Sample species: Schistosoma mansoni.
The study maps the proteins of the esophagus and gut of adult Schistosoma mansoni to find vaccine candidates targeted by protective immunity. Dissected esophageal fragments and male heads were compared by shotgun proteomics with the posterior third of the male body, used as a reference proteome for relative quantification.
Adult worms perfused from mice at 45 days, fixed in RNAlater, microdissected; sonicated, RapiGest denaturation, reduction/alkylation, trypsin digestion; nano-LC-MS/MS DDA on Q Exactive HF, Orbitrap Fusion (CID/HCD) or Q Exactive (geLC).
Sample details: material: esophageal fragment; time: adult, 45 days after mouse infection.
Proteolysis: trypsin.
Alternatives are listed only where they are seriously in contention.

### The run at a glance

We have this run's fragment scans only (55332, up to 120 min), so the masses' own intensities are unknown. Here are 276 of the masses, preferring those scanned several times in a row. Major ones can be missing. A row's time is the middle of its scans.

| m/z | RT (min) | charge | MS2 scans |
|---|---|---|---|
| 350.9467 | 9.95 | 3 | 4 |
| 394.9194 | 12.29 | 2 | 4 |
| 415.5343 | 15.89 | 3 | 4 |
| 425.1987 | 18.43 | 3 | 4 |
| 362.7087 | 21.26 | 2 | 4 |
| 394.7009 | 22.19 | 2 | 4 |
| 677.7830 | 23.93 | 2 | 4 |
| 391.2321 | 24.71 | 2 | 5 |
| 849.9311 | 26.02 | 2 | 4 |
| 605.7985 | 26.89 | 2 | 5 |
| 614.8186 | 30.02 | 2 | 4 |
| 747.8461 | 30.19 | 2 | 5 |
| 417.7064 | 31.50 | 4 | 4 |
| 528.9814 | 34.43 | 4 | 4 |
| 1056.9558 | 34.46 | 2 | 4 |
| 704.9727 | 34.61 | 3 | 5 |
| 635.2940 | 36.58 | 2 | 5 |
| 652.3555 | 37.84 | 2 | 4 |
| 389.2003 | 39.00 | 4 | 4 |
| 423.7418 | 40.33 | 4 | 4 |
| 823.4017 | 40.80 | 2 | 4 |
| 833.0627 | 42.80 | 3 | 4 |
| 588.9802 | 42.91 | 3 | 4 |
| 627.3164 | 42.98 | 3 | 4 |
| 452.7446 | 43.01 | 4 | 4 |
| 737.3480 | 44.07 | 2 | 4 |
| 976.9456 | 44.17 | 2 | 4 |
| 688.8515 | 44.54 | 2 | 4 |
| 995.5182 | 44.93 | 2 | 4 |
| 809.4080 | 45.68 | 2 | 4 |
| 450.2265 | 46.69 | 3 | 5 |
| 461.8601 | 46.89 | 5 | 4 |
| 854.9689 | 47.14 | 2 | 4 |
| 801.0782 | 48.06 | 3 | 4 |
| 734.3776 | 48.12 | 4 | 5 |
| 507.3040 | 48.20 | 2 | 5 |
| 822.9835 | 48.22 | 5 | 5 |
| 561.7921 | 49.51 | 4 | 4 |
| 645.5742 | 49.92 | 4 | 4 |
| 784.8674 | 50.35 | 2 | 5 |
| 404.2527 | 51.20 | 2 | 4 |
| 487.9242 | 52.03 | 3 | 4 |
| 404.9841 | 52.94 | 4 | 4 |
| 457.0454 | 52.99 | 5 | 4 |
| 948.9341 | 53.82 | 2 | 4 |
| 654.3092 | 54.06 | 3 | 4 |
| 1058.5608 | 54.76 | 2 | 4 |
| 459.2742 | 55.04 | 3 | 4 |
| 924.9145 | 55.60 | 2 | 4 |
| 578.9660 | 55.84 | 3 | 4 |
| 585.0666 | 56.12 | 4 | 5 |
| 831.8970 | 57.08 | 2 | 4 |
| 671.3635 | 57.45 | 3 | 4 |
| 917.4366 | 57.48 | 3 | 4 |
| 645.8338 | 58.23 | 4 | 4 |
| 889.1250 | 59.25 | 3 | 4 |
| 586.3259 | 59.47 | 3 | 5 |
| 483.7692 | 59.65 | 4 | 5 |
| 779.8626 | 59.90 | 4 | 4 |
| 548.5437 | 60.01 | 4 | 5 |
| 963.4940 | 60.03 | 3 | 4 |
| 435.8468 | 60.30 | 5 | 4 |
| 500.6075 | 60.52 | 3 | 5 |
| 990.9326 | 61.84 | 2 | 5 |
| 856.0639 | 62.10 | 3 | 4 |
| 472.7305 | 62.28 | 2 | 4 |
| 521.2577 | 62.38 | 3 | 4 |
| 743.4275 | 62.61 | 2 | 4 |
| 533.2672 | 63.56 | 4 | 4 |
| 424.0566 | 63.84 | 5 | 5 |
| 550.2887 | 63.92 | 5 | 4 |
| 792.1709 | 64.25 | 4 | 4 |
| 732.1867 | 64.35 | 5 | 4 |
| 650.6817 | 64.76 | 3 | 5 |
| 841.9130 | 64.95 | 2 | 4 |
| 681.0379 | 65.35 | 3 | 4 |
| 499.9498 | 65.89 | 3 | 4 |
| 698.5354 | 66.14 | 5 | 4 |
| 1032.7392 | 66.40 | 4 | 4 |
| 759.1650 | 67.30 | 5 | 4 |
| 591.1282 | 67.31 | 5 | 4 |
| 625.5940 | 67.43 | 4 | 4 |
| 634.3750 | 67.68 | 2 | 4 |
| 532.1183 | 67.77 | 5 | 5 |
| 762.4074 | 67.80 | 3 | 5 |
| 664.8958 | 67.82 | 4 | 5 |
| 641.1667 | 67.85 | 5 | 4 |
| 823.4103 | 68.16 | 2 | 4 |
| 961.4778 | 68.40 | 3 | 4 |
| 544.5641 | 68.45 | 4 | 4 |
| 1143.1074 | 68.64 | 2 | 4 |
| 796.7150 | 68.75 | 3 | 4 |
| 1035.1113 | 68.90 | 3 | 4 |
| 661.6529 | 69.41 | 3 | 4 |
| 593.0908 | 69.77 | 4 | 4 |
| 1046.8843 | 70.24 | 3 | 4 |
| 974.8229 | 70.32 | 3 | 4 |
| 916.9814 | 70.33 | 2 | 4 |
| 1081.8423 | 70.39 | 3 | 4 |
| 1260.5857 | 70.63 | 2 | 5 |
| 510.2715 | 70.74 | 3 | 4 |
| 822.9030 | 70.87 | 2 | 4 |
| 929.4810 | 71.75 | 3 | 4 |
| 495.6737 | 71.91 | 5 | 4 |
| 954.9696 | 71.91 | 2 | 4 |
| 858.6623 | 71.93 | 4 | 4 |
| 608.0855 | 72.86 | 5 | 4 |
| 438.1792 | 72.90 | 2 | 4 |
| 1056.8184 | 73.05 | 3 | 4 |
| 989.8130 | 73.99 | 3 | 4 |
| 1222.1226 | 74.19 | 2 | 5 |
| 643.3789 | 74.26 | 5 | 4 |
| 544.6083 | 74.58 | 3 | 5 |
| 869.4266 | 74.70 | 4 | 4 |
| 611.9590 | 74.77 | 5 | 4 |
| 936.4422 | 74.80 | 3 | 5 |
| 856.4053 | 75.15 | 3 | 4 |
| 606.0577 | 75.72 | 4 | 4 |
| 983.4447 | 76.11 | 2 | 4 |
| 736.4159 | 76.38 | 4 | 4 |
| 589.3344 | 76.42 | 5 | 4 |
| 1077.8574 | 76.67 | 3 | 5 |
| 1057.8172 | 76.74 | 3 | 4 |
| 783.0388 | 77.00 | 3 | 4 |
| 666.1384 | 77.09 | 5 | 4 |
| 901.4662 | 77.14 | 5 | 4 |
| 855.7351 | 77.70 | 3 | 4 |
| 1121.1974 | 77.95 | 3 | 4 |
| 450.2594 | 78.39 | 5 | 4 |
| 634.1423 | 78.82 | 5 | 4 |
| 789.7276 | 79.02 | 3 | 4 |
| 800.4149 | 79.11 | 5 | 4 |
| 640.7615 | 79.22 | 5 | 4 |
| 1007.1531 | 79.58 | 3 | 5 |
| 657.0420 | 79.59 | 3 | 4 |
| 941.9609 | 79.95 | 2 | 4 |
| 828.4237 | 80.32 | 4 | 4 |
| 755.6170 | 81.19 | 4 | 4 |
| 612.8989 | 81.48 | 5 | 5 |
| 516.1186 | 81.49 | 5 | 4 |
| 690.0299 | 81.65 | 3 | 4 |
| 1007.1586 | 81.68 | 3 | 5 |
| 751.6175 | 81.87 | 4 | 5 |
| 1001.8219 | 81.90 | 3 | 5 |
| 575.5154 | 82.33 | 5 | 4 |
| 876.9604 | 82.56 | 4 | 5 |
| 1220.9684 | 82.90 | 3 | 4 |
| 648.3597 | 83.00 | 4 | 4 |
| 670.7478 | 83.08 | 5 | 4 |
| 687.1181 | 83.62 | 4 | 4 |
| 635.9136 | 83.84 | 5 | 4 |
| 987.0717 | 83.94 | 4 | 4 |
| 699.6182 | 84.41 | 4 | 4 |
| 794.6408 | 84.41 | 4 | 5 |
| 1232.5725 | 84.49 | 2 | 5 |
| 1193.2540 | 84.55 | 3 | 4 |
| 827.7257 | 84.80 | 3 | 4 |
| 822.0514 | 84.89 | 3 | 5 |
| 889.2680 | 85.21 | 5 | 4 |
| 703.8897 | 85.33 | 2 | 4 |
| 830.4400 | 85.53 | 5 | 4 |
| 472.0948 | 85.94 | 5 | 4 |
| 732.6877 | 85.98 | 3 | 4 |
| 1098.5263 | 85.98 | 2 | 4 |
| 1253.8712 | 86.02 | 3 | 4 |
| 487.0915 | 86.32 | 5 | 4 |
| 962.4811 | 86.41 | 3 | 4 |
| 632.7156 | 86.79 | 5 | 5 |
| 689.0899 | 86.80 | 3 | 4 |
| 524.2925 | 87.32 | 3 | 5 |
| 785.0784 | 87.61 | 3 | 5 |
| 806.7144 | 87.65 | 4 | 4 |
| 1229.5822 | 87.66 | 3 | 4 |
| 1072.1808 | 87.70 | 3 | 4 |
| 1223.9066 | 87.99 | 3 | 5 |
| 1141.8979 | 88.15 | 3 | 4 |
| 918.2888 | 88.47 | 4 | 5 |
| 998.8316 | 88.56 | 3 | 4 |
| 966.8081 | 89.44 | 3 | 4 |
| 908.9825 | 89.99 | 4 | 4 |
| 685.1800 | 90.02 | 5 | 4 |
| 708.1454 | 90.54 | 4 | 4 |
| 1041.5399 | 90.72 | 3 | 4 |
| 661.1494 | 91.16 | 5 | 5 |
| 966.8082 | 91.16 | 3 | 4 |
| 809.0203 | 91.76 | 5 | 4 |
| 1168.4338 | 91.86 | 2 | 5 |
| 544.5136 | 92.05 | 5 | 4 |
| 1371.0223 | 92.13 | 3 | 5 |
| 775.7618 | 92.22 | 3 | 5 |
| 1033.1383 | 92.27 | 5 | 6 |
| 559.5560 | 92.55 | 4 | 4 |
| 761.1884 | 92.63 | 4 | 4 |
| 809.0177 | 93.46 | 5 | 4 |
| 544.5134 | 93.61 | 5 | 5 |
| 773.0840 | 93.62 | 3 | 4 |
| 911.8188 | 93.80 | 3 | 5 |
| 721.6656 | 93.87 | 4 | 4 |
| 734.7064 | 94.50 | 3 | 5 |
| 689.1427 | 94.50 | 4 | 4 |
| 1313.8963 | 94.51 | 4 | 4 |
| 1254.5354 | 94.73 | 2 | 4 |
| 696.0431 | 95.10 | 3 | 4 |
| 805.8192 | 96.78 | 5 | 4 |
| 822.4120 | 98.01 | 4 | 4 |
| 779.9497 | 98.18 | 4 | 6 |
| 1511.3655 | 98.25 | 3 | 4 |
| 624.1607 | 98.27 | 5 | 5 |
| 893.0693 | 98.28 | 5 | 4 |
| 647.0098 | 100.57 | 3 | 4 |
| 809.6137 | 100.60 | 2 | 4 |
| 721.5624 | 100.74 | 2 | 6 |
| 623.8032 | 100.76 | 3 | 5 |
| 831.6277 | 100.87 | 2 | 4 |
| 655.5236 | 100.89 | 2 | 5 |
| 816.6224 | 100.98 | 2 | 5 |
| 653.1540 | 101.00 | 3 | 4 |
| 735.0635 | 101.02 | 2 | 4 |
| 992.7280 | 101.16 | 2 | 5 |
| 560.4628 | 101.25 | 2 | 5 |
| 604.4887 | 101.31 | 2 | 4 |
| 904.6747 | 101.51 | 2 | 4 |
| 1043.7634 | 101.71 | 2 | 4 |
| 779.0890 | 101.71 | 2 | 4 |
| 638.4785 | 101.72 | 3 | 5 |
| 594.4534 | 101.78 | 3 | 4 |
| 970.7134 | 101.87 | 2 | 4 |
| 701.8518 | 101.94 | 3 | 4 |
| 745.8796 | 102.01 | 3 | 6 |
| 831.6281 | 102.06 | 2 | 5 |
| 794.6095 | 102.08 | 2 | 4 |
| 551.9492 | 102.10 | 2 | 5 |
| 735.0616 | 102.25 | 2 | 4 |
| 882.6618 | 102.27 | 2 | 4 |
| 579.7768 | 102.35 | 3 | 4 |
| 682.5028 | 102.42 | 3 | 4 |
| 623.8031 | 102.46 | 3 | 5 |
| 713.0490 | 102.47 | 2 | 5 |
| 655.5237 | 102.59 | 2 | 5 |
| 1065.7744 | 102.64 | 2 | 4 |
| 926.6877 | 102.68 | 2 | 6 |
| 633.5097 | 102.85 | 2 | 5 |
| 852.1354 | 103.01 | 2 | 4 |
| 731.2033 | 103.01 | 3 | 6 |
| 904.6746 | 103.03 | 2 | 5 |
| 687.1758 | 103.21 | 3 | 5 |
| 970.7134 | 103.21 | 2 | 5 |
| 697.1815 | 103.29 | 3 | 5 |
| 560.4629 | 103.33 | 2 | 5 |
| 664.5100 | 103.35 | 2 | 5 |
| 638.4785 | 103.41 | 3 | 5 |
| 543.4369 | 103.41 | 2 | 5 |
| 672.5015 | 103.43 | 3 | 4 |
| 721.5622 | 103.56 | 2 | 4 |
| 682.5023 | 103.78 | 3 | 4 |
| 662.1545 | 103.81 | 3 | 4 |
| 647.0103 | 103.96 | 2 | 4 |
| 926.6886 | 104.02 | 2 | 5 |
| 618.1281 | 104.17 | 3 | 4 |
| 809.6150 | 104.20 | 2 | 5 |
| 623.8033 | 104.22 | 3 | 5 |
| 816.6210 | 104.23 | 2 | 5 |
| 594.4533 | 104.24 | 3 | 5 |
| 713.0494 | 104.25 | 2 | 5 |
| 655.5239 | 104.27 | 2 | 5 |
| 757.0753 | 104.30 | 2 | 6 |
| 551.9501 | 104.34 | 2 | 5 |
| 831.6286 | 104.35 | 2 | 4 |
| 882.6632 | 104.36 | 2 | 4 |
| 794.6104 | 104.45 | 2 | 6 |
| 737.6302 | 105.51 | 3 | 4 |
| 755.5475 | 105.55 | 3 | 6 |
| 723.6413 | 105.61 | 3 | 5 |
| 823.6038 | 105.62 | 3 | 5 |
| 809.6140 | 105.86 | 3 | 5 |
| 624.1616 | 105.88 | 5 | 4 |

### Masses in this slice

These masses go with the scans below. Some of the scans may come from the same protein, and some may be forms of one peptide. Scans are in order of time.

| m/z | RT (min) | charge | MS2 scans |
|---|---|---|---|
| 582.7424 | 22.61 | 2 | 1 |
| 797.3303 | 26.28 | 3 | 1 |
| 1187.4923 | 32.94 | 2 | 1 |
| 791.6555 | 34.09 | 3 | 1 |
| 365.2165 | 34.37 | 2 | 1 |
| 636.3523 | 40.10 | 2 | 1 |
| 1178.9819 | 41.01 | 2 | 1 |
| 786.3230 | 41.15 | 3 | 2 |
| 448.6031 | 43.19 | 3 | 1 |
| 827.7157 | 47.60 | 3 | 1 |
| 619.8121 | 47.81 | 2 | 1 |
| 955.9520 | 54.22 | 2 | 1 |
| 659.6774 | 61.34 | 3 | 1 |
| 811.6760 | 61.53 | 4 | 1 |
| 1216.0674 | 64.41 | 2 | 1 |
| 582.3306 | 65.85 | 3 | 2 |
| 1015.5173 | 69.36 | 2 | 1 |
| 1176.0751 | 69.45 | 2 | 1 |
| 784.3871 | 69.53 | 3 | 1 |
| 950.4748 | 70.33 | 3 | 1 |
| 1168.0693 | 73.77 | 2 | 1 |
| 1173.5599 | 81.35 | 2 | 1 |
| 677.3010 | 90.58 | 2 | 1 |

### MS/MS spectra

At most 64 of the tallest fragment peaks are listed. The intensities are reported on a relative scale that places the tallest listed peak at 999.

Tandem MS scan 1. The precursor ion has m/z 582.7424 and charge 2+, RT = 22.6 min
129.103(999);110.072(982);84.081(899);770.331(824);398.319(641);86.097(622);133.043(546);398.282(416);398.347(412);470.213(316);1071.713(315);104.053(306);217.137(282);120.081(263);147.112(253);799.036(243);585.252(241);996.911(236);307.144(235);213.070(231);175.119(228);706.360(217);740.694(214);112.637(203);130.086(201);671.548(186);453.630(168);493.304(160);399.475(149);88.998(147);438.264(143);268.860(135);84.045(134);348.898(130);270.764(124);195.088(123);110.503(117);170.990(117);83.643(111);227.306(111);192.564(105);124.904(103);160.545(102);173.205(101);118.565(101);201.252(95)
Best match: C[Carbamidomethyl]PHGQFMC[Carbamidomethyl]K
Posterior probability: 98%
Source protein: Basement membrane-specific heparan sulfate proteoglycan core protein (A0A5K4FGK9)
What each peak is: imm(Q-NH3) = 84.045; imm(K-NH3) = 84.081; imm(M) = 104.053; imm(H) = 110.072; imm(F) = 120.081; y1-H2O = 129.103; y1-NH3 = 130.086; a1 = 133.043; y1 = 147.112; y2 = 307.144; HGQF internal = 470.213; y4 = 585.252; y6 = 770.331

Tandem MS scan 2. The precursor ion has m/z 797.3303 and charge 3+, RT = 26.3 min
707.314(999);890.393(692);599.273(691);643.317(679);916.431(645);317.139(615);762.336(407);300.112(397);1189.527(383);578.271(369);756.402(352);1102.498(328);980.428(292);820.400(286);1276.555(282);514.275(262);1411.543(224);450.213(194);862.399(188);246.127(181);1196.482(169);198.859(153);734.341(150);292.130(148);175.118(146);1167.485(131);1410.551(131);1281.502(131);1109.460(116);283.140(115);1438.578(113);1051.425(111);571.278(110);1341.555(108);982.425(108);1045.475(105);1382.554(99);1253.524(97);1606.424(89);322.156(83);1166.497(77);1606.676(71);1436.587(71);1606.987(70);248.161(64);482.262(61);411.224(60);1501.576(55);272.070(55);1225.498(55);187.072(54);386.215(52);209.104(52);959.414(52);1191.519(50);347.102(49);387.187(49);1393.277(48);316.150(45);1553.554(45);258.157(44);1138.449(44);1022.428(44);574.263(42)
Best match: C[Carbamidomethyl]RPGQYQC[Carbamidomethyl]SSGEC[Carbamidomethyl]IEQQM[Oxidation]R
Posterior probability: 99%
Source protein: Basement membrane-specific heparan sulfate proteoglycan core protein (A0A5K4FGK9)
What each peak is: y1 = 175.118; GE internal = 187.072; y2-CH4SO = 258.157; PGQ internal = 283.140; QY internal = 292.130; b2-NH3 = 300.112; b2 = 317.139; y2 = 322.156; GEC[Carbamidomethyl] internal = 347.102; y3-CH4SO = 386.215; y3 = 450.213; y4-CH4SO = 514.275; a5 = 571.278; PGQYQ internal = 574.263; y4 = 578.271; b5 = 599.273; y5-CH4SO = 643.317; y5 = 707.314; a6 = 734.341; y6-CH4SO = 756.402; b6 = 762.336; y6 = 820.400; a7 = 862.399; b7 = 890.393; y7-CH4SO = 916.431; y7 = 980.428; y8-CH4SO = 1045.475; y9-CH4SO = 1102.498; y9 = 1166.497; y10-CH4SO = 1189.527; y10 = 1253.524; y11-CH4SO = 1276.555; b11 = 1281.502; a12 = 1382.554; b12 = 1410.551; b12 iso1 = 1411.543; y12-CH4SO = 1436.587; b13-NH3 = 1553.554

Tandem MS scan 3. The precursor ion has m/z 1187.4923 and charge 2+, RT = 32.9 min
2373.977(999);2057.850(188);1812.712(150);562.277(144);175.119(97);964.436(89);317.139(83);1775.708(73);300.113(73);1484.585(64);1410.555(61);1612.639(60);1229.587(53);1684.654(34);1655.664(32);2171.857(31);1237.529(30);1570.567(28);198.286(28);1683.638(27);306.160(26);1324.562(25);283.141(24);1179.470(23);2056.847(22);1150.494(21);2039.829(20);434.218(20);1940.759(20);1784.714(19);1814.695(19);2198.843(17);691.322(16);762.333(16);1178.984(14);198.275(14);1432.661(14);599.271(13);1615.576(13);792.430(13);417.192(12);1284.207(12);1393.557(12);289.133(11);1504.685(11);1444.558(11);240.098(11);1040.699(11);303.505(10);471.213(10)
Against scan 2, the neutral mass is about 16.00 Da lighter. Recurring here: that scan's b2, b5, b6, b12 and y1. Moved by the same mass: scan 2's y2 to 306.160, y3 to 434.218, y4 to 562.277, y5 to 691.322, y7 to 964.436.
Best match: C[Carbamidomethyl]RPGQYQC[Carbamidomethyl]SSGEC[Carbamidomethyl]IEQQMR
Posterior probability: 99%
Source protein: Basement membrane-specific heparan sulfate proteoglycan core protein (A0A5K4FGK9)
What each peak is: y1 = 175.119; PGQ internal = 283.141; y2-NH3 = 289.133; b2-NH3 = 300.113; y2 = 306.160; b2 = 317.139; y3-NH3 = 417.192; y3 = 434.218; b4 = 471.213; y4 = 562.277; b5 = 599.271; y5 = 691.322; b6 = 762.333; y7 = 964.436; y9 = 1150.494; p-NH3++ = 1178.984; y10 = 1237.529; y11 = 1324.562; b12 = 1410.555; y12 = 1484.585; b13 = 1570.567; y13 = 1612.639; y14 = 1775.708; a15 = 1784.714; b15 = 1812.712; b16 = 1940.759; y17-H2O = 2039.829; y17 = 2057.850; p = 2373.977

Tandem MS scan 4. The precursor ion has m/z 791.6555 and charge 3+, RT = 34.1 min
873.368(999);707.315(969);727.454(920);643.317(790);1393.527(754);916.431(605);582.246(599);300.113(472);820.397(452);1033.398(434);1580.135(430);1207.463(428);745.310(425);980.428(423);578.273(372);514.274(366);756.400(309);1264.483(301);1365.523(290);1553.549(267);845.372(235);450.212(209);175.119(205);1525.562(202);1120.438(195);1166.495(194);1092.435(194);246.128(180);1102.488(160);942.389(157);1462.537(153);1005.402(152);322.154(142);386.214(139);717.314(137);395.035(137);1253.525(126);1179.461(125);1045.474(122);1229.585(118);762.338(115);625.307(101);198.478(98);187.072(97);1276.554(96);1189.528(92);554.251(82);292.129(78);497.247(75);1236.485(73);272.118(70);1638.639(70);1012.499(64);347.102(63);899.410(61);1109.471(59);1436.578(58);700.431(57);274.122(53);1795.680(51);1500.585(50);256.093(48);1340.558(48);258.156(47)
Relative to scan 2, this peptide measures about 17.02 Da lighter. The peaks in common include that scan's y2, y3, y4, y5, y6, y7, y9 and y10. Shifted by that mass: scan 2's b2 to 300.113, b5 to 582.246, b6 to 745.310, b7 to 873.368, b11 to 1264.483.
Best match: C[Pyro-carbamidomethyl]RPGQYQC[Carbamidomethyl]SSGEC[Carbamidomethyl]IEQQM[Oxidation]R
Posterior probability: 75%
Source protein: Basement membrane-specific heparan sulfate proteoglycan core protein (A0A5K4FGK9), if the peptide is right
What each peak is: y1 = 175.119; GE internal = 187.072; C[Carbamidomethyl]I-CO internal = 246.128; y2-CH4SO = 258.156; a2 = 272.118; C[Carbamidomethyl]I internal = 274.122; QY internal = 292.129; b2 = 300.113; y2 = 322.154; GEC[Carbamidomethyl] internal = 347.102; y3-CH4SO = 386.214; y3 = 450.212; y4-CH4SO = 514.274; a5 = 554.251; y4 = 578.273; b5 = 582.246; y5-CH4SO = 643.317; y5 = 707.315; a6 = 717.314; b6 = 745.310; y6-CH4SO = 756.400; y6 = 820.397; a7 = 845.372; b7 = 873.368; y7-CH4SO = 916.431; y7 = 980.428; a8 = 1005.402; b8 = 1033.398; y8-CH4SO = 1045.474; a9 = 1092.435; y9-CH4SO = 1102.488; y8 = 1109.471; b9 = 1120.438; y9 = 1166.495; a10 = 1179.461; y10-CH4SO = 1189.528; b10 = 1207.463; a11 = 1236.485; y10 = 1253.525; b11 = 1264.483; y11-CH4SO = 1276.554; y11 = 1340.558; a12 = 1365.523; b12 = 1393.527; y12 = 1500.585; a13 = 1525.562; b13 = 1553.549; b15 = 1795.680

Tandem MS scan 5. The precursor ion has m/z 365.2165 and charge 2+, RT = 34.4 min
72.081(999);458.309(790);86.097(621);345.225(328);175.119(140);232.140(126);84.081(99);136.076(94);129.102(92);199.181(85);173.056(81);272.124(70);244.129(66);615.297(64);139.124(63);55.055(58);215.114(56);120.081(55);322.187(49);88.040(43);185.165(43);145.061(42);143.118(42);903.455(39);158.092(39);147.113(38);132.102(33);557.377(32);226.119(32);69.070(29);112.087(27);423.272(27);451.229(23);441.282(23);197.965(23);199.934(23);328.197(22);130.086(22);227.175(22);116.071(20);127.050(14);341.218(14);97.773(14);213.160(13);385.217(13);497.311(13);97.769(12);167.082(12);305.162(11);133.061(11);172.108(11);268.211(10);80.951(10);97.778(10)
Best match: DGVLIGR
Posterior probability: 99%
Source protein: Basement membrane-specific heparan sulfate proteoglycan core protein (A0A5K4FGK9)
What each peak is: imm(V) = 72.081; imm(L/I) = 86.097; a1 = 88.040; imm(R-NH3) = 112.087; a2 = 145.061; y1-NH3 = 158.092; b2 = 173.056; y1 = 175.119; VL-CO internal = 185.165; LI-CO internal = 199.181; VL internal = 213.160; y2-NH3 = 215.114; LI internal = 227.175; y2 = 232.140; a3 = 244.129; b3 = 272.124; y3-NH3 = 328.197; y3 = 345.225; y4-NH3 = 441.282; y4 = 458.309; y5 = 557.377

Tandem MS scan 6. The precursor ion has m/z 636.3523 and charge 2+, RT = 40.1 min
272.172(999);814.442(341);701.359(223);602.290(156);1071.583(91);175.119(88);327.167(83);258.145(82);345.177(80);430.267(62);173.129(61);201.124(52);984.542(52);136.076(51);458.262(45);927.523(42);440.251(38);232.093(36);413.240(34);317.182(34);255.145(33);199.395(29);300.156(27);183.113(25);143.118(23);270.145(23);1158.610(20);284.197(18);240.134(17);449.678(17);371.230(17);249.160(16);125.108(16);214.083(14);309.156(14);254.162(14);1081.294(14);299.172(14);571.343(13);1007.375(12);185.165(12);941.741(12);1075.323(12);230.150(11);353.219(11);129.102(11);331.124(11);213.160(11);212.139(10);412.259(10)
Best match: LSSGILVSQDPR
Posterior probability: 99%
Source protein: Basement membrane-specific heparan sulfate proteoglycan core protein (A0A5K4FGK9)
What each peak is: a2 = 173.129; y1 = 175.119; b2-H2O = 183.113; LV-CO internal = 185.165; b2 = 201.124; LV internal = 213.160; SSG-H2O internal = 214.083; SSG internal = 232.093; SGI-H2O internal = 240.134; y2-H2O = 254.162; y2-NH3 = 255.145; SGI internal = 258.145; b3-H2O = 270.145; y2 = 272.172; GIL internal = 284.197; a4 = 317.182; b4-H2O = 327.167; SQD internal = 331.124; b4 = 345.177; SGIL internal = 371.230; a5 = 430.267; b5-H2O = 440.251; b5 = 458.262; b6 = 571.343; y5 = 602.290; y6 = 701.359; y7 = 814.442; y8 = 927.523; y9 = 984.542; y10 = 1071.583; y11 = 1158.610

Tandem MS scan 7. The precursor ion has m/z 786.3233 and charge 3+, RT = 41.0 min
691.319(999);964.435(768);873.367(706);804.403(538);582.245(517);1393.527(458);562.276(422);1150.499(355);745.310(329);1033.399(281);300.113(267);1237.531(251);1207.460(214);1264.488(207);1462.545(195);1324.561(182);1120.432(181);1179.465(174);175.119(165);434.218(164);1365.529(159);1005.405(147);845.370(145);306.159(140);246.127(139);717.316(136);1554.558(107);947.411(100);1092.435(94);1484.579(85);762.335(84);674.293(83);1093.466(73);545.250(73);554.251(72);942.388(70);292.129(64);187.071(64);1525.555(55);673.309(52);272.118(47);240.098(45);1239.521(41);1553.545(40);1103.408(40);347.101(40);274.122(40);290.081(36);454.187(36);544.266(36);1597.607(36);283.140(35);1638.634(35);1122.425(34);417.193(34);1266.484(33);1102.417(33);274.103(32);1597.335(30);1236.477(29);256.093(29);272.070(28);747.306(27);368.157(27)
Relative to scan 3, this peptide measures about 17.02 Da lighter. Shared peaks include that scan's y3, y4, y5, y7, y9, y10, y11 and y12. Shifted by that mass: scan 3's b2 to 300.113, b4 to 454.187, b5 to 582.245, b6 to 745.310, b12 to 1393.527.
Best match: C[Pyro-carbamidomethyl]RPGQYQC[Carbamidomethyl]SSGEC[Carbamidomethyl]IEQQMR
Posterior probability: 75%
Source protein: Basement membrane-specific heparan sulfate proteoglycan core protein (A0A5K4FGK9), if the peptide is right
What each peak is: y1 = 175.119; GE internal = 187.071; C[Carbamidomethyl]I-CO internal = 246.127; SGE-H2O internal = 256.093; EC[Carbamidomethyl]-H2O internal = 272.070; a2 = 272.118; SGE internal = 274.103; C[Carbamidomethyl]I internal = 274.122; PGQ internal = 283.140; EC[Carbamidomethyl] internal = 290.081; QY internal = 292.129; b2 = 300.113; y2 = 306.159; GEC[Carbamidomethyl] internal = 347.101; y3-NH3 = 417.193; y3 = 434.218; b4 = 454.187; y4-H2O = 544.266; y4-NH3 = 545.250; a5 = 554.251; y4 = 562.276; b5 = 582.245; y5-H2O = 673.309; y5-NH3 = 674.293; y5 = 691.319; a6 = 717.316; b6 = 745.310; y6 = 804.403; a7 = 845.370; b7 = 873.367; y7-NH3 = 947.411; y7 = 964.435; a8 = 1005.405; b8 = 1033.399; a9 = 1092.435; y8 = 1093.466; b9-H2O = 1102.417; b9-NH3 = 1103.408; b9 = 1120.432; y9 = 1150.499; a10 = 1179.465; b10 = 1207.460; y10 = 1237.531; b11 = 1264.488; y11 = 1324.561; a12 = 1365.529; b12 = 1393.527; y12 = 1484.579; a13 = 1525.555; b13 = 1553.545

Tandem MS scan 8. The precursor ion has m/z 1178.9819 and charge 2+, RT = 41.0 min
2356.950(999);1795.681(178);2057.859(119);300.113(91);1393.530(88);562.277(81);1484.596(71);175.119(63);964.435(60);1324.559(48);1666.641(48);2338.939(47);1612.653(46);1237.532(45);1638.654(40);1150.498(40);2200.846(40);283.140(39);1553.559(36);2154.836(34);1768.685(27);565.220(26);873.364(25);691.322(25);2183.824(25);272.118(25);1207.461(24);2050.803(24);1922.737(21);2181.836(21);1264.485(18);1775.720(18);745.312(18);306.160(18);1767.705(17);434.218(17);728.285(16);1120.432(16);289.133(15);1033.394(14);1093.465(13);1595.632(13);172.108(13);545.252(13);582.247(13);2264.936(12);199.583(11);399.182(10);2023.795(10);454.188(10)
Against scan 3, the neutral mass is about 17.02 Da lighter. The peaks in common include that scan's y7, y9, y10, y11, y12, y13, y14 and y17. Moved by the same mass: scan 3's b2 to 300.113, b4 to 454.188, b5 to 582.247, b6 to 745.312, b12 to 1393.530.
Best match: C[Pyro-carbamidomethyl]RPGQYQC[Carbamidomethyl]SSGEC[Carbamidomethyl]IEQQMR
Posterior probability: 75%
Source protein: Basement membrane-specific heparan sulfate proteoglycan core protein (A0A5K4FGK9), if the peptide is right
What each peak is: y1 = 175.119; a2 = 272.118; PGQ internal = 283.140; y2-NH3 = 289.133; b2 = 300.113; y2 = 306.160; y3 = 434.218; b4 = 454.188; y4-NH3 = 545.252; y4 = 562.277; b5-NH3 = 565.220; b5 = 582.247; y5 = 691.322; b6-NH3 = 728.285; b6 = 745.312; b7 = 873.364; y7 = 964.435; b8 = 1033.394; b9 = 1120.432; y9 = 1150.498; b10 = 1207.461; y10 = 1237.532; b11 = 1264.485; y11 = 1324.559; b12 = 1393.530; y12 = 1484.596; b13 = 1553.559; y13-NH3 = 1595.632; y13 = 1612.653; a14 = 1638.654; b14 = 1666.641; y14 = 1775.720; b15 = 1795.681; y17 = 2057.859; p = 2356.950

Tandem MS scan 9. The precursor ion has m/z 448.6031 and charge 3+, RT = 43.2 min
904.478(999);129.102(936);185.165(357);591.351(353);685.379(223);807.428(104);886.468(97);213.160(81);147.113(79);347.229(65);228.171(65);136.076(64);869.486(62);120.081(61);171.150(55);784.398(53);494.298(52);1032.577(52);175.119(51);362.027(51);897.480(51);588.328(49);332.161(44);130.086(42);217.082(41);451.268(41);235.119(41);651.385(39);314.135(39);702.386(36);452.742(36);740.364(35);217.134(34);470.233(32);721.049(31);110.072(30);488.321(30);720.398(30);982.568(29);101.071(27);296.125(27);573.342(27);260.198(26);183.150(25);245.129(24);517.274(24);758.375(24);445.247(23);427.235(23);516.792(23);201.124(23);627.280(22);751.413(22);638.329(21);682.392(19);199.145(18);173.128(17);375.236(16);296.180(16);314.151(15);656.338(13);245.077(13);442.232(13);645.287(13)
Best match: IVVKPSEPFSLK
Posterior probability: 99%
Source protein: Basement membrane-specific heparan sulfate proteoglycan core protein (A0A5K4FGK9)
What each peak is: imm(F) = 120.081; y1-H2O = 129.102; y1-NH3 = 130.086; y1 = 147.113; VV-CO internal = 171.150; SL-CO internal = 173.128; a2 = 185.165; VV internal = 199.145; SL internal = 201.124; b2 = 213.160; SE internal = 217.082; PF-CO internal = 217.134; VK internal = 228.171; PF internal = 245.129; y2 = 260.198; PSE-H2O internal = 296.125; y5++ = 296.180; PSE internal = 314.135; PFS-H2O internal = 314.151; PFS internal = 332.161; y3 = 347.229; KPSE internal = 442.232; PFSL internal = 445.247; y8++ = 452.742; y4 = 494.298; y9++ = 516.792; y5-H2O = 573.342; y5 = 591.351; PSEPFS internal = 645.287; y6-H2O = 702.386; y6 = 720.398; y7 = 807.428; y8-H2O = 886.468; y8 = 904.478; y9 = 1032.577
Likely also present: VLSRPEVSQLPHIYR/4 at m/z 449.26, with y1 = 175.119; y3 = 451.268; y4 = 588.328; b6 = 682.392; y5 = 685.379

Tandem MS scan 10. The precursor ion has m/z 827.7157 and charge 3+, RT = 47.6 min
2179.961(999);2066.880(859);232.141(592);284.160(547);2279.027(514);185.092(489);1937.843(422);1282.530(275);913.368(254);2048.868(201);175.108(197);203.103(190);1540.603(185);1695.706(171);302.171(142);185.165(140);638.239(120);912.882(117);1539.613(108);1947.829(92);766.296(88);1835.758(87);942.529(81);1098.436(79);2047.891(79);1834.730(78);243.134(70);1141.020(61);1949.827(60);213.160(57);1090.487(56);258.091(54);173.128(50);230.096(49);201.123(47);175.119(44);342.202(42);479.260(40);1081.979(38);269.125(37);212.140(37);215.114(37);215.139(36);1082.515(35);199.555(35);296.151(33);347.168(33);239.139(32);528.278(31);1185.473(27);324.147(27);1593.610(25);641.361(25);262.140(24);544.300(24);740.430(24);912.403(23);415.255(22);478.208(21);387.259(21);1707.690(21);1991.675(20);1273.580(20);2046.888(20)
Best match: TTVIEIERPC[Carbamidomethyl]PSGQFQC[Carbamidomethyl]MDGR
Posterior probability: 99%
Source protein: Basement membrane-specific heparan sulfate proteoglycan core protein (A0A5K4FGK9)
What each peak is: TV-CO internal = 173.128; a2 = 175.108; y1 = 175.119; b2-H2O = 185.092; VI-CO internal = 185.165; TV internal = 201.123; b2 = 203.103; VI internal = 213.160; y2-NH3 = 215.114; IE-CO internal = 215.139; PC[Carbamidomethyl]-CO internal = 230.096; y2 = 232.141; IE internal = 243.134; PC[Carbamidomethyl] internal = 258.091; b3-H2O = 284.160; b3 = 302.171; VIE internal = 342.202; y3 = 347.168; a4 = 387.259; b4 = 415.255; y4 = 478.208; EIER internal = 528.278; b5 = 544.300; y5 = 638.239; y6 = 766.296; y15++ = 912.882; y7 = 913.368; b8 = 942.529; y18-NH3++ = 1081.979; y18++ = 1090.487; y9 = 1098.436; y10 = 1185.473; y11 = 1282.530; y13 = 1539.613; y13 iso1 = 1540.603; y14 = 1695.706; y16 = 1937.843; y17-H2O = 2048.868; y17 = 2066.880; y18 = 2179.961; y19 = 2279.027

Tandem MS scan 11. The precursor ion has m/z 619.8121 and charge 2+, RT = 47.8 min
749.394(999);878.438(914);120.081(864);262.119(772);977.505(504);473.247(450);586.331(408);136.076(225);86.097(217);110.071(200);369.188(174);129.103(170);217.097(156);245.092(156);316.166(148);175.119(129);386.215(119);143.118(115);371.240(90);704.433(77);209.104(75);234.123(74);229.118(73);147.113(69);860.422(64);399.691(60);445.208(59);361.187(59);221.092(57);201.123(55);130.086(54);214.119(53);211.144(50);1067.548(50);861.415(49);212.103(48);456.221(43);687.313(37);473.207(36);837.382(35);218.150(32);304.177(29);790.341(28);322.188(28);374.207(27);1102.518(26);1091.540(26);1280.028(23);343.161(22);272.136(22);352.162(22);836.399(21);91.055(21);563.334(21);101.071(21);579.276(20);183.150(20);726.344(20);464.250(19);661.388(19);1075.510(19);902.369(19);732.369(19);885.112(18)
Best match: FNVEYLSPNR
Posterior probability: 99%
Source protein: Basement membrane-specific heparan sulfate proteoglycan core protein (A0A5K4FGK9)
What each peak is: imm(L/I) = 86.097; imm(F) = 120.081; imm(Y) = 136.076; y1 = 175.119; LS internal = 201.123; PN internal = 212.103; NV internal = 214.119; VE internal = 229.118; a2 = 234.123; b2-NH3 = 245.092; b2 = 262.119; y2-NH3 = 272.136; NVE internal = 343.161; b3 = 361.187; y3-NH3 = 369.188; y3 = 386.215; y4-NH3 = 456.221; b4-NH3 = 473.207; y4 = 473.247; y5 = 586.331; y6-NH3 = 732.369; y6 = 749.394; y7-H2O = 860.422; y7-NH3 = 861.415; y7 = 878.438; y8 = 977.505; y9 = 1091.540

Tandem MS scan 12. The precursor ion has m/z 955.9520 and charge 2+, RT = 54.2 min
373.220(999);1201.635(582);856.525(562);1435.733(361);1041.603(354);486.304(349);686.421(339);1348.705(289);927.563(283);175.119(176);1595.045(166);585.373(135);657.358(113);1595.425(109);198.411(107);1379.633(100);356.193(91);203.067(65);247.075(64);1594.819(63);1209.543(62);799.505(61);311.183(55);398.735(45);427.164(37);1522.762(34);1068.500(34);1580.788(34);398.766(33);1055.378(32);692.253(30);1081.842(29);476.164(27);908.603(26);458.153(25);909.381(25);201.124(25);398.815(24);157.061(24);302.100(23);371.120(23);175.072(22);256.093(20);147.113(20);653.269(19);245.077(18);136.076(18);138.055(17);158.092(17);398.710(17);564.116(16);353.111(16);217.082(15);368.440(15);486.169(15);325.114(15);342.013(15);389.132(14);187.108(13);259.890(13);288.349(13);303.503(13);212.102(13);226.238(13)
Best match: SDEGSSFC[Carbamidomethyl]NAGLTVIPTR
Posterior probability: 99%
Source protein: Basement membrane-specific heparan sulfate proteoglycan core protein (A0A5K4FGK9)
What each peak is: y1-NH3 = 158.092; a2 = 175.072; y1 = 175.119; TV internal = 201.124; b2 = 203.067; DE-CO internal = 217.082; DE internal = 245.077; DEG internal = 302.100; y3-NH3 = 356.193; b4-H2O = 371.120; y3 = 373.220; b4 = 389.132; b5-H2O = 458.153; b5 = 476.164; y4 = 486.304; y5 = 585.373; y6 = 686.421; b7-H2O = 692.253; y7 = 799.505; y8 = 856.525; y9 = 927.563; y10 = 1041.603; b10 = 1055.378; y11 = 1201.635; y12 = 1348.705; y13 = 1435.733; y14 = 1522.762

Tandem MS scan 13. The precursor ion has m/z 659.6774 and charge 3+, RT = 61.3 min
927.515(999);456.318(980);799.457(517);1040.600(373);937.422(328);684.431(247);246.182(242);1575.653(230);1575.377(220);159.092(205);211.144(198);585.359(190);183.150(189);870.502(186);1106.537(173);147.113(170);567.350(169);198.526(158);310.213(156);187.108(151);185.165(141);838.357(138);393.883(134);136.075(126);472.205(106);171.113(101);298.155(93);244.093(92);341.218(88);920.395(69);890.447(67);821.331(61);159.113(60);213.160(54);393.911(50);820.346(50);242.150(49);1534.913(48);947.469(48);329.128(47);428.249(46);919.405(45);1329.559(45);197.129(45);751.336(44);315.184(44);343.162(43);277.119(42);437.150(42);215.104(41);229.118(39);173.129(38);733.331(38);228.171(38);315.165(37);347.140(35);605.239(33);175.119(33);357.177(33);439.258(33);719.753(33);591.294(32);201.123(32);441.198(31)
Best match: WKFEC[Carbamidomethyl]SVLGADVEPIVK
Posterior probability: 99%
Source protein: Basement membrane-specific heparan sulfate proteoglycan core protein (A0A5K4FGK9)
What each peak is: y1 = 147.113; imm(W) = 159.092; SV-CO internal = 159.113; LG internal = 171.113; PI-CO internal = 183.150; VL-CO internal = 185.165; SV internal = 187.108; VE-CO internal = 201.123; PI internal = 211.144; VL internal = 213.160; DV internal = 215.104; y2-H2O = 228.171; VE internal = 229.118; LGA internal = 242.150; GAD internal = 244.093; y2 = 246.182; FE internal = 277.119; b2-NH3 = 298.155; PIV internal = 310.213; b2 = 315.184; C[Carbamidomethyl]SV-H2O internal = 329.128; VLGA internal = 341.218; GADV internal = 343.162; C[Carbamidomethyl]SV internal = 347.140; LGAD internal = 357.177; FEC[Carbamidomethyl] internal = 437.150; VEPI internal = 439.258; DVEP internal = 441.198; y4 = 456.318; y5-H2O = 567.350; y5 = 585.359; b4 = 591.294; y6 = 684.431; y7 = 799.457; b6-H2O = 820.346; b6-NH3 = 821.331; b6 = 838.357; y8 = 870.502; b7-H2O = 919.405; b7-NH3 = 920.395; y9 = 927.515; b7 = 937.422; y10 = 1040.600

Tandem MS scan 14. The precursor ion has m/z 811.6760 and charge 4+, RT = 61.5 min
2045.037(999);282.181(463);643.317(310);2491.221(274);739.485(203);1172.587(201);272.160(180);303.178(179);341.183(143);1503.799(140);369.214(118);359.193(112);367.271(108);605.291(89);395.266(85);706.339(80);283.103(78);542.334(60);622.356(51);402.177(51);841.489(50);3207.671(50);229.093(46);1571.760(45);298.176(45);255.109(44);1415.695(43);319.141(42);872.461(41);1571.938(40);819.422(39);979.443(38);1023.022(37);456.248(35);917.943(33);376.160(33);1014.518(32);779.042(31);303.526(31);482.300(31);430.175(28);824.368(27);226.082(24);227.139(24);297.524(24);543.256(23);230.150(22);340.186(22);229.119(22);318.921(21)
Best match: TGLSPIAIFGNGAPIESDNRFTITKPNEQR
Posterior probability: 90%
Source protein: Basement membrane-specific heparan sulfate proteoglycan core protein (A0A5K4FGK9)
What each peak is: GNG internal = 229.093; TK internal = 230.150; b3 = 272.160; PIA internal = 282.181; LSP internal = 298.176; y2 = 303.178; FGN internal = 319.141; PIE internal = 340.186; b4-H2O = 341.183; b4 = 359.193; SPIA internal = 369.214; FGNG internal = 376.160; PIAI internal = 395.266; b5 = 456.248; PIAIF internal = 542.334; b7-H2O = 622.356; y5 = 643.317; y7 = 872.461; y15++ = 917.943; y17-NH3++ = 1014.518; y17++ = 1023.022; y21++ = 1172.587; y12 = 1503.799; y17 = 2045.037; y22 = 2491.221

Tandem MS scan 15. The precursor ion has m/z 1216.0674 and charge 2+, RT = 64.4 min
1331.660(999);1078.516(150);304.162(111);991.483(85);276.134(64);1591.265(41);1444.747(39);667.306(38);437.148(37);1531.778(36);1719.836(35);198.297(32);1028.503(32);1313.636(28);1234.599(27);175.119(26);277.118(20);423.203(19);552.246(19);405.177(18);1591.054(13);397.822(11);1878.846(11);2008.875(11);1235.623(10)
Best match: FQFEC[Carbamidomethyl]STSIPGVSPQVTFDER
Posterior probability: 99%
Source protein: Basement membrane-specific heparan sulfate proteoglycan core protein (A0A5K4FGK9)
What each peak is: y1 = 175.119; b2 = 276.134; FE internal = 277.118; y2 = 304.162; QFE internal = 405.177; b3 = 423.203; FEC[Carbamidomethyl] internal = 437.148; b4 = 552.246; y5 = 667.306; y8 = 991.483; y9 = 1078.516; y11 = 1234.599; y12 = 1331.660; y13 = 1444.747; y14 = 1531.778

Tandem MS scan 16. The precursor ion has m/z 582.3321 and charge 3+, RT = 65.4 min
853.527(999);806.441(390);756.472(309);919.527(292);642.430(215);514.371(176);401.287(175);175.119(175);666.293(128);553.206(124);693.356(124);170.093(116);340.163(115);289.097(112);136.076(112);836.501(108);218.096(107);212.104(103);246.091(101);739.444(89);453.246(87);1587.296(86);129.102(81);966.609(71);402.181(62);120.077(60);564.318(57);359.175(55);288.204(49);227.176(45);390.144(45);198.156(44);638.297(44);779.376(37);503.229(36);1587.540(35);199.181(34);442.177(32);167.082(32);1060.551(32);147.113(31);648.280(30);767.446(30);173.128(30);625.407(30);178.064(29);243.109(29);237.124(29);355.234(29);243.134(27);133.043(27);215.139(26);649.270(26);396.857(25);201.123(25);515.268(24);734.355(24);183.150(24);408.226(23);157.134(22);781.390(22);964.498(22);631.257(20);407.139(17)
Best match: YTC[Carbamidomethyl]QILLPNQIILR
Posterior probability: 99%
Source protein: Basement membrane-specific heparan sulfate proteoglycan core protein (A0A5K4FGK9)
What each peak is: imm(C(cam)) = 133.043; imm(Y) = 136.076; y1 = 175.119; IL-CO internal = 199.181; PN internal = 212.104; IL internal = 227.176; a2 = 237.124; NQ internal = 243.109; y2 = 288.204; C[Carbamidomethyl]Q internal = 289.097; PNQ internal = 340.163; QIL internal = 355.234; TC[Carbamidomethyl]Q internal = 390.144; y3 = 401.287; C[Carbamidomethyl]QI internal = 402.181; b3-H2O = 407.139; LPNQ internal = 453.246; TC[Carbamidomethyl]QI internal = 503.229; y4 = 514.371; C[Carbamidomethyl]QIL internal = 515.268; b4 = 553.206; y5-NH3 = 625.407; a5 = 638.297; y5 = 642.430; b5-H2O = 648.280; b5-NH3 = 649.270; b5 = 666.293; y6-NH3 = 739.444; y6 = 756.472; b6 = 779.376; y7-NH3 = 836.501; y7 = 853.527; y8 = 966.609

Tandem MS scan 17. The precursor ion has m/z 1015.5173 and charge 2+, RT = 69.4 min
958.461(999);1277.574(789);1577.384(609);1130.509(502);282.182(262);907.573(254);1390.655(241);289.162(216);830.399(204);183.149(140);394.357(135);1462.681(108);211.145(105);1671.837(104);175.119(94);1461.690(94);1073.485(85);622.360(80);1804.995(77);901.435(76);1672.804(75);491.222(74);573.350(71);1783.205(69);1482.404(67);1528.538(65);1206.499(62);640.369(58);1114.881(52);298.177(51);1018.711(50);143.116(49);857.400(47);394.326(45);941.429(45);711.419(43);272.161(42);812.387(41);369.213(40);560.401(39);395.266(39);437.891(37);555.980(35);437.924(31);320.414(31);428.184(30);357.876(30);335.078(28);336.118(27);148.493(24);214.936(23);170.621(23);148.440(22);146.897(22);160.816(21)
Best match: TGLSPIAIFGN[Deamidated]GAPIESDNR
Posterior probability: 99%
Source protein: Basement membrane-specific heparan sulfate proteoglycan core protein (A0A5K4FGK9)
What each peak is: y1 = 175.119; PI-CO internal = 183.149; PI internal = 211.145; b3 = 272.161; PIA internal = 282.182; y2 = 289.162; LSP internal = 298.177; SPIA internal = 369.213; PIAI internal = 395.266; y4 = 491.222; b7-H2O = 622.360; b7 = 640.369; y7-H2O = 812.387; y7 = 830.399; y8 = 901.435; y9-NH3 = 941.429; y9 = 958.461; y10 = 1073.485; y11 = 1130.509; y12 = 1277.574; y13 = 1390.655; y14 = 1461.690; y16 = 1671.837

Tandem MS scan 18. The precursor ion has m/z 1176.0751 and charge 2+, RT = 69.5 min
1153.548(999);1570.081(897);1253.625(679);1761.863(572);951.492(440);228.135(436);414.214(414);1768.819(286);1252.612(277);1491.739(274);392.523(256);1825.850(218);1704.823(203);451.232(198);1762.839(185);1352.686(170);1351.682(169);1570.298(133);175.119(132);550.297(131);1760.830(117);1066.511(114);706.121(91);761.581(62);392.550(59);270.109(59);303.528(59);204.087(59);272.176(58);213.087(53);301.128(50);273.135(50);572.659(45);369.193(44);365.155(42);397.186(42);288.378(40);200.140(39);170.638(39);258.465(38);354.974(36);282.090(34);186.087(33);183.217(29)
Best match: INWLGPDGM[Oxidation]VVSDSSNIVFER
Posterior probability: 99%
Source protein: Basement membrane-specific heparan sulfate proteoglycan core protein (A0A5K4FGK9)
What each peak is: y1 = 175.119; a2 = 200.140; PD internal = 213.087; b2 = 228.135; GPD internal = 270.109; NW-CO internal = 273.135; NW internal = 301.128; b3-NH3 = 397.186; b3 = 414.214; y3 = 451.232; y4 = 550.297; y8 = 951.492; y9 = 1066.511; y10 = 1153.548; y11 = 1252.612; y12 = 1351.682; y12 iso1 = 1352.686; y14-CH4SO = 1491.739

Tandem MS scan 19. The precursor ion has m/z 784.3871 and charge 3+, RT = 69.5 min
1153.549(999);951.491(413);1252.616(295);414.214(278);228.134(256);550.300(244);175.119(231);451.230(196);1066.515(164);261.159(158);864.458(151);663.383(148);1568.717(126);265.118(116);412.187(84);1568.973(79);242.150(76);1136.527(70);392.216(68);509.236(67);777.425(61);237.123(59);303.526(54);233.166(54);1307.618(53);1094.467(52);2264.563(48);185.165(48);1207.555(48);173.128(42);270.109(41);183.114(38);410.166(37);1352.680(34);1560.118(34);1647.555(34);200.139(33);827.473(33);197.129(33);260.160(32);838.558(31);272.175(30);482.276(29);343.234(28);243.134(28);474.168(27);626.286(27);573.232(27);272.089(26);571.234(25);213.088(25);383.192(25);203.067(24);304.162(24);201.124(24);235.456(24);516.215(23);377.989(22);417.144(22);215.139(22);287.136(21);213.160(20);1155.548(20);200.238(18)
The same neutral mass as scan 18, at another charge and at about the same time. Shared peaks include scan 18's b3, y1, y3, y4, y8, y9, y10 and y11.
Best match: INWLGPDGM[Oxidation]VVSDSSNIVFER
Posterior probability: 99%
Source protein: Basement membrane-specific heparan sulfate proteoglycan core protein (A0A5K4FGK9)
What each peak is: y1 = 175.119; IV-CO internal = 185.165; a2 = 200.139; SD internal = 203.067; PD internal = 213.088; IV internal = 213.160; b2 = 228.134; GPD internal = 270.109; y2-NH3 = 287.136; y2 = 304.162; LGPD internal = 383.192; b3 = 414.214; PDGM[Oxidation] internal = 417.144; y3 = 451.230; PDGM[Oxidation]V internal = 516.215; y4 = 550.300; y5 = 663.383; y6 = 777.425; y7 = 864.458; y8 = 951.491; y9 = 1066.515; y10-NH3 = 1136.527; y10 = 1153.549; y11 = 1252.616

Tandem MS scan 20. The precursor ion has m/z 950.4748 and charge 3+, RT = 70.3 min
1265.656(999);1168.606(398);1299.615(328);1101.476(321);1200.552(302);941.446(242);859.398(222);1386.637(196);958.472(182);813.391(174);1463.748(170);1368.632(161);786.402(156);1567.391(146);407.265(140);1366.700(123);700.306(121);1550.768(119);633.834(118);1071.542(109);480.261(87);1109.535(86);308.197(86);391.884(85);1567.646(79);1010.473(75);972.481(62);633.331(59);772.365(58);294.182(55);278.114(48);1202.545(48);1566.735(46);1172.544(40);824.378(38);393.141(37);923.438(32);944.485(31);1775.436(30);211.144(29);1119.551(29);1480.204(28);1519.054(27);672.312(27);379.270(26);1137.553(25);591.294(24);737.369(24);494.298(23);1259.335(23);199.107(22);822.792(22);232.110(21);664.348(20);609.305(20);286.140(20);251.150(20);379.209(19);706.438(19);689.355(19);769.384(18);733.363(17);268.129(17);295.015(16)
Best match: YNDAVHLQC[Carbamidomethyl]VVSPTPPLVSYEWFK
Posterior probability: 99%
Source protein: Basement membrane-specific heparan sulfate proteoglycan core protein (A0A5K4FGK9)
What each peak is: PT internal = 199.107; PL internal = 211.144; HL internal = 251.150; b2 = 278.114; DAV internal = 286.140; y2 = 294.182; PPL internal = 308.197; HLQ internal = 379.209; b3 = 393.141; PPLV internal = 407.265; y3 = 480.261; PPLVS internal = 494.298; y4-H2O = 591.294; y4 = 609.305; y10++ = 633.331; a6 = 672.312; PLVSYE internal = 689.355; b6 = 700.306; y5 = 772.365; b7 = 813.391; y6 = 859.398; b8-H2O = 923.438; b8 = 941.446; y7 = 958.472; y8 = 1071.542; b9 = 1101.476; y9 = 1168.606; a10 = 1172.544; b10 = 1200.552; y10 = 1265.656; b11 = 1299.615; y11 = 1366.700; b12-H2O = 1368.632; b12 = 1386.637; y12 = 1463.748; b14-H2O = 1566.735

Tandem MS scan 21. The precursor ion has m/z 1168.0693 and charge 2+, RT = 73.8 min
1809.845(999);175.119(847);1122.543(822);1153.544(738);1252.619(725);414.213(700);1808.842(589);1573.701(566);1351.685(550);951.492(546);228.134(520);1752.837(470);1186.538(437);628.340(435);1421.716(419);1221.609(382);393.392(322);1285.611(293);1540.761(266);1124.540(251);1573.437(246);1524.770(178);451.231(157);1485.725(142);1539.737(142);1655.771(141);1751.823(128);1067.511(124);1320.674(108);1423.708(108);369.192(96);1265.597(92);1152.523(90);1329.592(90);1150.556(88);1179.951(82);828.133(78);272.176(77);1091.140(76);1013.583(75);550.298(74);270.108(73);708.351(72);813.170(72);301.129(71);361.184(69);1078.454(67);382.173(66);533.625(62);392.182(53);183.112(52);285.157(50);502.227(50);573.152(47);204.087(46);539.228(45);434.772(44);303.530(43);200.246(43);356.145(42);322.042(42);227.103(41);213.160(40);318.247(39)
Relative to scan 18, this peptide measures about 16.01 Da lighter. The peaks in common include that scan's b3, y1, y3, y4, y8, y10, y11 and y12.
Best match: INWLGPDGMVVSDSSNIVFER
Posterior probability: 99%
Source protein: Basement membrane-specific heparan sulfate proteoglycan core protein (A0A5K4FGK9)
What each peak is: y1 = 175.119; b2 = 228.134; GPD internal = 270.108; b3 = 414.213; y3 = 451.231; y4 = 550.298; y8 = 951.492; y10 = 1153.544; y11 = 1252.619; y12 = 1351.685; y14 = 1539.737; y16 = 1751.823; y17 = 1808.842; y17 iso1 = 1809.845

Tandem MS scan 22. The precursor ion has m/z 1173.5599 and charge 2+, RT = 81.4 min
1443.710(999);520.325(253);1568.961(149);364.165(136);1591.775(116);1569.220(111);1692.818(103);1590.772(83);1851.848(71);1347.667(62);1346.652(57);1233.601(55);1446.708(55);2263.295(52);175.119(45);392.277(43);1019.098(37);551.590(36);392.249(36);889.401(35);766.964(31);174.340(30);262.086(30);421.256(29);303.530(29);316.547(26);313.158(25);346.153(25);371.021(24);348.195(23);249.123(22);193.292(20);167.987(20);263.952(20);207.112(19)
Best match: FSFIC[Carbamidomethyl]TFPGGPEEEIDVFVR
Posterior probability: 90%
Source protein: Basement membrane-specific heparan sulfate proteoglycan core protein (A0A5K4FGK9)
What each peak is: y1 = 175.119; a2 = 207.112; TF internal = 249.123; C[Carbamidomethyl]T internal = 262.086; b3-H2O = 364.165; y3 = 421.256; y4 = 520.325; y12 = 1346.652; y12 iso1 = 1347.667; y13 = 1443.710; y14 = 1590.772; y14 iso1 = 1591.775; y16 = 1851.848

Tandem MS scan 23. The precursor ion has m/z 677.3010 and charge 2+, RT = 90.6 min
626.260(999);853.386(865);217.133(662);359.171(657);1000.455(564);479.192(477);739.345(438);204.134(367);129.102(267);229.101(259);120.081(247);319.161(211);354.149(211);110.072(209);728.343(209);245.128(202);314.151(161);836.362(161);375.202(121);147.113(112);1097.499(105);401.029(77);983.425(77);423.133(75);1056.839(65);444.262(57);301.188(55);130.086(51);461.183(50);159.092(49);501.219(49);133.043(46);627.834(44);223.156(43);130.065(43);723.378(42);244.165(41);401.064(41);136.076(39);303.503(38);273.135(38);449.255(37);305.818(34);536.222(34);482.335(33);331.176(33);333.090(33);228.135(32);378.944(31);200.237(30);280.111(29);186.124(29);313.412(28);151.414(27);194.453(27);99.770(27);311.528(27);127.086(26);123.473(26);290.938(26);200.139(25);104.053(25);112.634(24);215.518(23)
Best match: C[Pyro-carbamidomethyl]LPFNLFC[Carbamidomethyl]DGK
Posterior probability: 75%
Source protein: Basement membrane-specific heparan sulfate proteoglycan core protein (A0A5K4FGK9), if the peptide is right
What each peak is: imm(F) = 120.081; y1-H2O = 129.102; y1-NH3 = 130.086; imm(C(cam)) = 133.043; y1 = 147.113; y2-H2O = 186.124; NL-CO internal = 200.139; y2 = 204.134; PF-CO internal = 217.133; NL internal = 228.135; a2 = 229.101; PF internal = 245.128; y3 = 319.161; b3 = 354.149; PFN internal = 359.171; FNL internal = 375.202; FC[Carbamidomethyl]D internal = 423.133; y4-H2O = 461.183; y4 = 479.192; b4 = 501.219; LFC[Carbamidomethyl]D internal = 536.222; y5 = 626.260; b6 = 728.343; y6 = 739.345; y7-NH3 = 836.362; y7 = 853.386; y8-NH3 = 983.425; y8 = 1000.455

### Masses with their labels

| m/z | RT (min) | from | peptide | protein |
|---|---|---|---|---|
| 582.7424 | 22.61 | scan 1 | C[Carbamidomethyl]PHGQFMC[Carbamidomethyl]K | Basement membrane-specific heparan sulfate proteoglycan core protein (A0A5K4FGK9) |
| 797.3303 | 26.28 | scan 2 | C[Carbamidomethyl]RPGQYQC[Carbamidomethyl]SSGEC[Carbamidomethyl]IEQQM[Oxidation]R | Basement membrane-specific heparan sulfate proteoglycan core protein (A0A5K4FGK9) |
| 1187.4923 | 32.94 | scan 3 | C[Carbamidomethyl]RPGQYQC[Carbamidomethyl]SSGEC[Carbamidomethyl]IEQQMR | Basement membrane-specific heparan sulfate proteoglycan core protein (A0A5K4FGK9) |
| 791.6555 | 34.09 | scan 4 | C[Pyro-carbamidomethyl]RPGQYQC[Carbamidomethyl]SSGEC[Carbamidomethyl]IEQQM[Oxidation]R (uncertain) | Basement membrane-specific heparan sulfate proteoglycan core protein (A0A5K4FGK9), if the peptide is right |
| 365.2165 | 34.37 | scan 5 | DGVLIGR | Basement membrane-specific heparan sulfate proteoglycan core protein (A0A5K4FGK9) |
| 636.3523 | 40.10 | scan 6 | LSSGILVSQDPR | Basement membrane-specific heparan sulfate proteoglycan core protein (A0A5K4FGK9) |
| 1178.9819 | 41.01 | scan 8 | C[Pyro-carbamidomethyl]RPGQYQC[Carbamidomethyl]SSGEC[Carbamidomethyl]IEQQMR (uncertain) | Basement membrane-specific heparan sulfate proteoglycan core protein (A0A5K4FGK9), if the peptide is right |
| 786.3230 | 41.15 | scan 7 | C[Pyro-carbamidomethyl]RPGQYQC[Carbamidomethyl]SSGEC[Carbamidomethyl]IEQQMR (uncertain) | Basement membrane-specific heparan sulfate proteoglycan core protein (A0A5K4FGK9), if the peptide is right |
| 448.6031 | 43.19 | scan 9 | IVVKPSEPFSLK | Basement membrane-specific heparan sulfate proteoglycan core protein (A0A5K4FGK9) |
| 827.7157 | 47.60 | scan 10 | TTVIEIERPC[Carbamidomethyl]PSGQFQC[Carbamidomethyl]MDGR | Basement membrane-specific heparan sulfate proteoglycan core protein (A0A5K4FGK9) |
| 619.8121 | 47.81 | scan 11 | FNVEYLSPNR | Basement membrane-specific heparan sulfate proteoglycan core protein (A0A5K4FGK9) |
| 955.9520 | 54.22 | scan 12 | SDEGSSFC[Carbamidomethyl]NAGLTVIPTR | Basement membrane-specific heparan sulfate proteoglycan core protein (A0A5K4FGK9) |
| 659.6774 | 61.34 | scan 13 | WKFEC[Carbamidomethyl]SVLGADVEPIVK | Basement membrane-specific heparan sulfate proteoglycan core protein (A0A5K4FGK9) |
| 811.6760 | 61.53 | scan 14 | TGLSPIAIFGNGAPIESDNRFTITKPNEQR | Basement membrane-specific heparan sulfate proteoglycan core protein (A0A5K4FGK9) |
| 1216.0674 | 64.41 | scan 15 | FQFEC[Carbamidomethyl]STSIPGVSPQVTFDER | Basement membrane-specific heparan sulfate proteoglycan core protein (A0A5K4FGK9) |
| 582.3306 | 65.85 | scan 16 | YTC[Carbamidomethyl]QILLPNQIILR | Basement membrane-specific heparan sulfate proteoglycan core protein (A0A5K4FGK9) |
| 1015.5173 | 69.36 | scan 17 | TGLSPIAIFGN[Deamidated]GAPIESDNR | Basement membrane-specific heparan sulfate proteoglycan core protein (A0A5K4FGK9) |
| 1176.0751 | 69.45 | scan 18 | INWLGPDGM[Oxidation]VVSDSSNIVFER | Basement membrane-specific heparan sulfate proteoglycan core protein (A0A5K4FGK9) |
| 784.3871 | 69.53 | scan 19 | INWLGPDGM[Oxidation]VVSDSSNIVFER | Basement membrane-specific heparan sulfate proteoglycan core protein (A0A5K4FGK9) |
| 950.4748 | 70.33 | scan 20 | YNDAVHLQC[Carbamidomethyl]VVSPTPPLVSYEWFK | Basement membrane-specific heparan sulfate proteoglycan core protein (A0A5K4FGK9) |
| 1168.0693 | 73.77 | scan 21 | INWLGPDGMVVSDSSNIVFER | Basement membrane-specific heparan sulfate proteoglycan core protein (A0A5K4FGK9) |
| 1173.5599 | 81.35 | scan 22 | FSFIC[Carbamidomethyl]TFPGGPEEEIDVFVR | Basement membrane-specific heparan sulfate proteoglycan core protein (A0A5K4FGK9) |
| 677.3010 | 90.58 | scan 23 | C[Pyro-carbamidomethyl]LPFNLFC[Carbamidomethyl]DGK (uncertain) | Basement membrane-specific heparan sulfate proteoglycan core protein (A0A5K4FGK9), if the peptide is right |

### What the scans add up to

- Scans 1, 2, 3, 5, 6, 9, 10, 11, 12, 13, 14, 15, 16, 17, 18, 19, 20, 21 and 22: 16 peptides of Basement membrane-specific heparan sulfate proteoglycan core protein (A0A5K4FGK9). These scans cover residues 426-446, 455-468, 502-532, 600-629, 696-725, 874-892, 1537-1553, 1591-1610, 1613-1621, 1687-1708, 1737-1757 and 1801-1821 of its 2371 residues. Scans 4, 7, 8 and 23 may belong here too.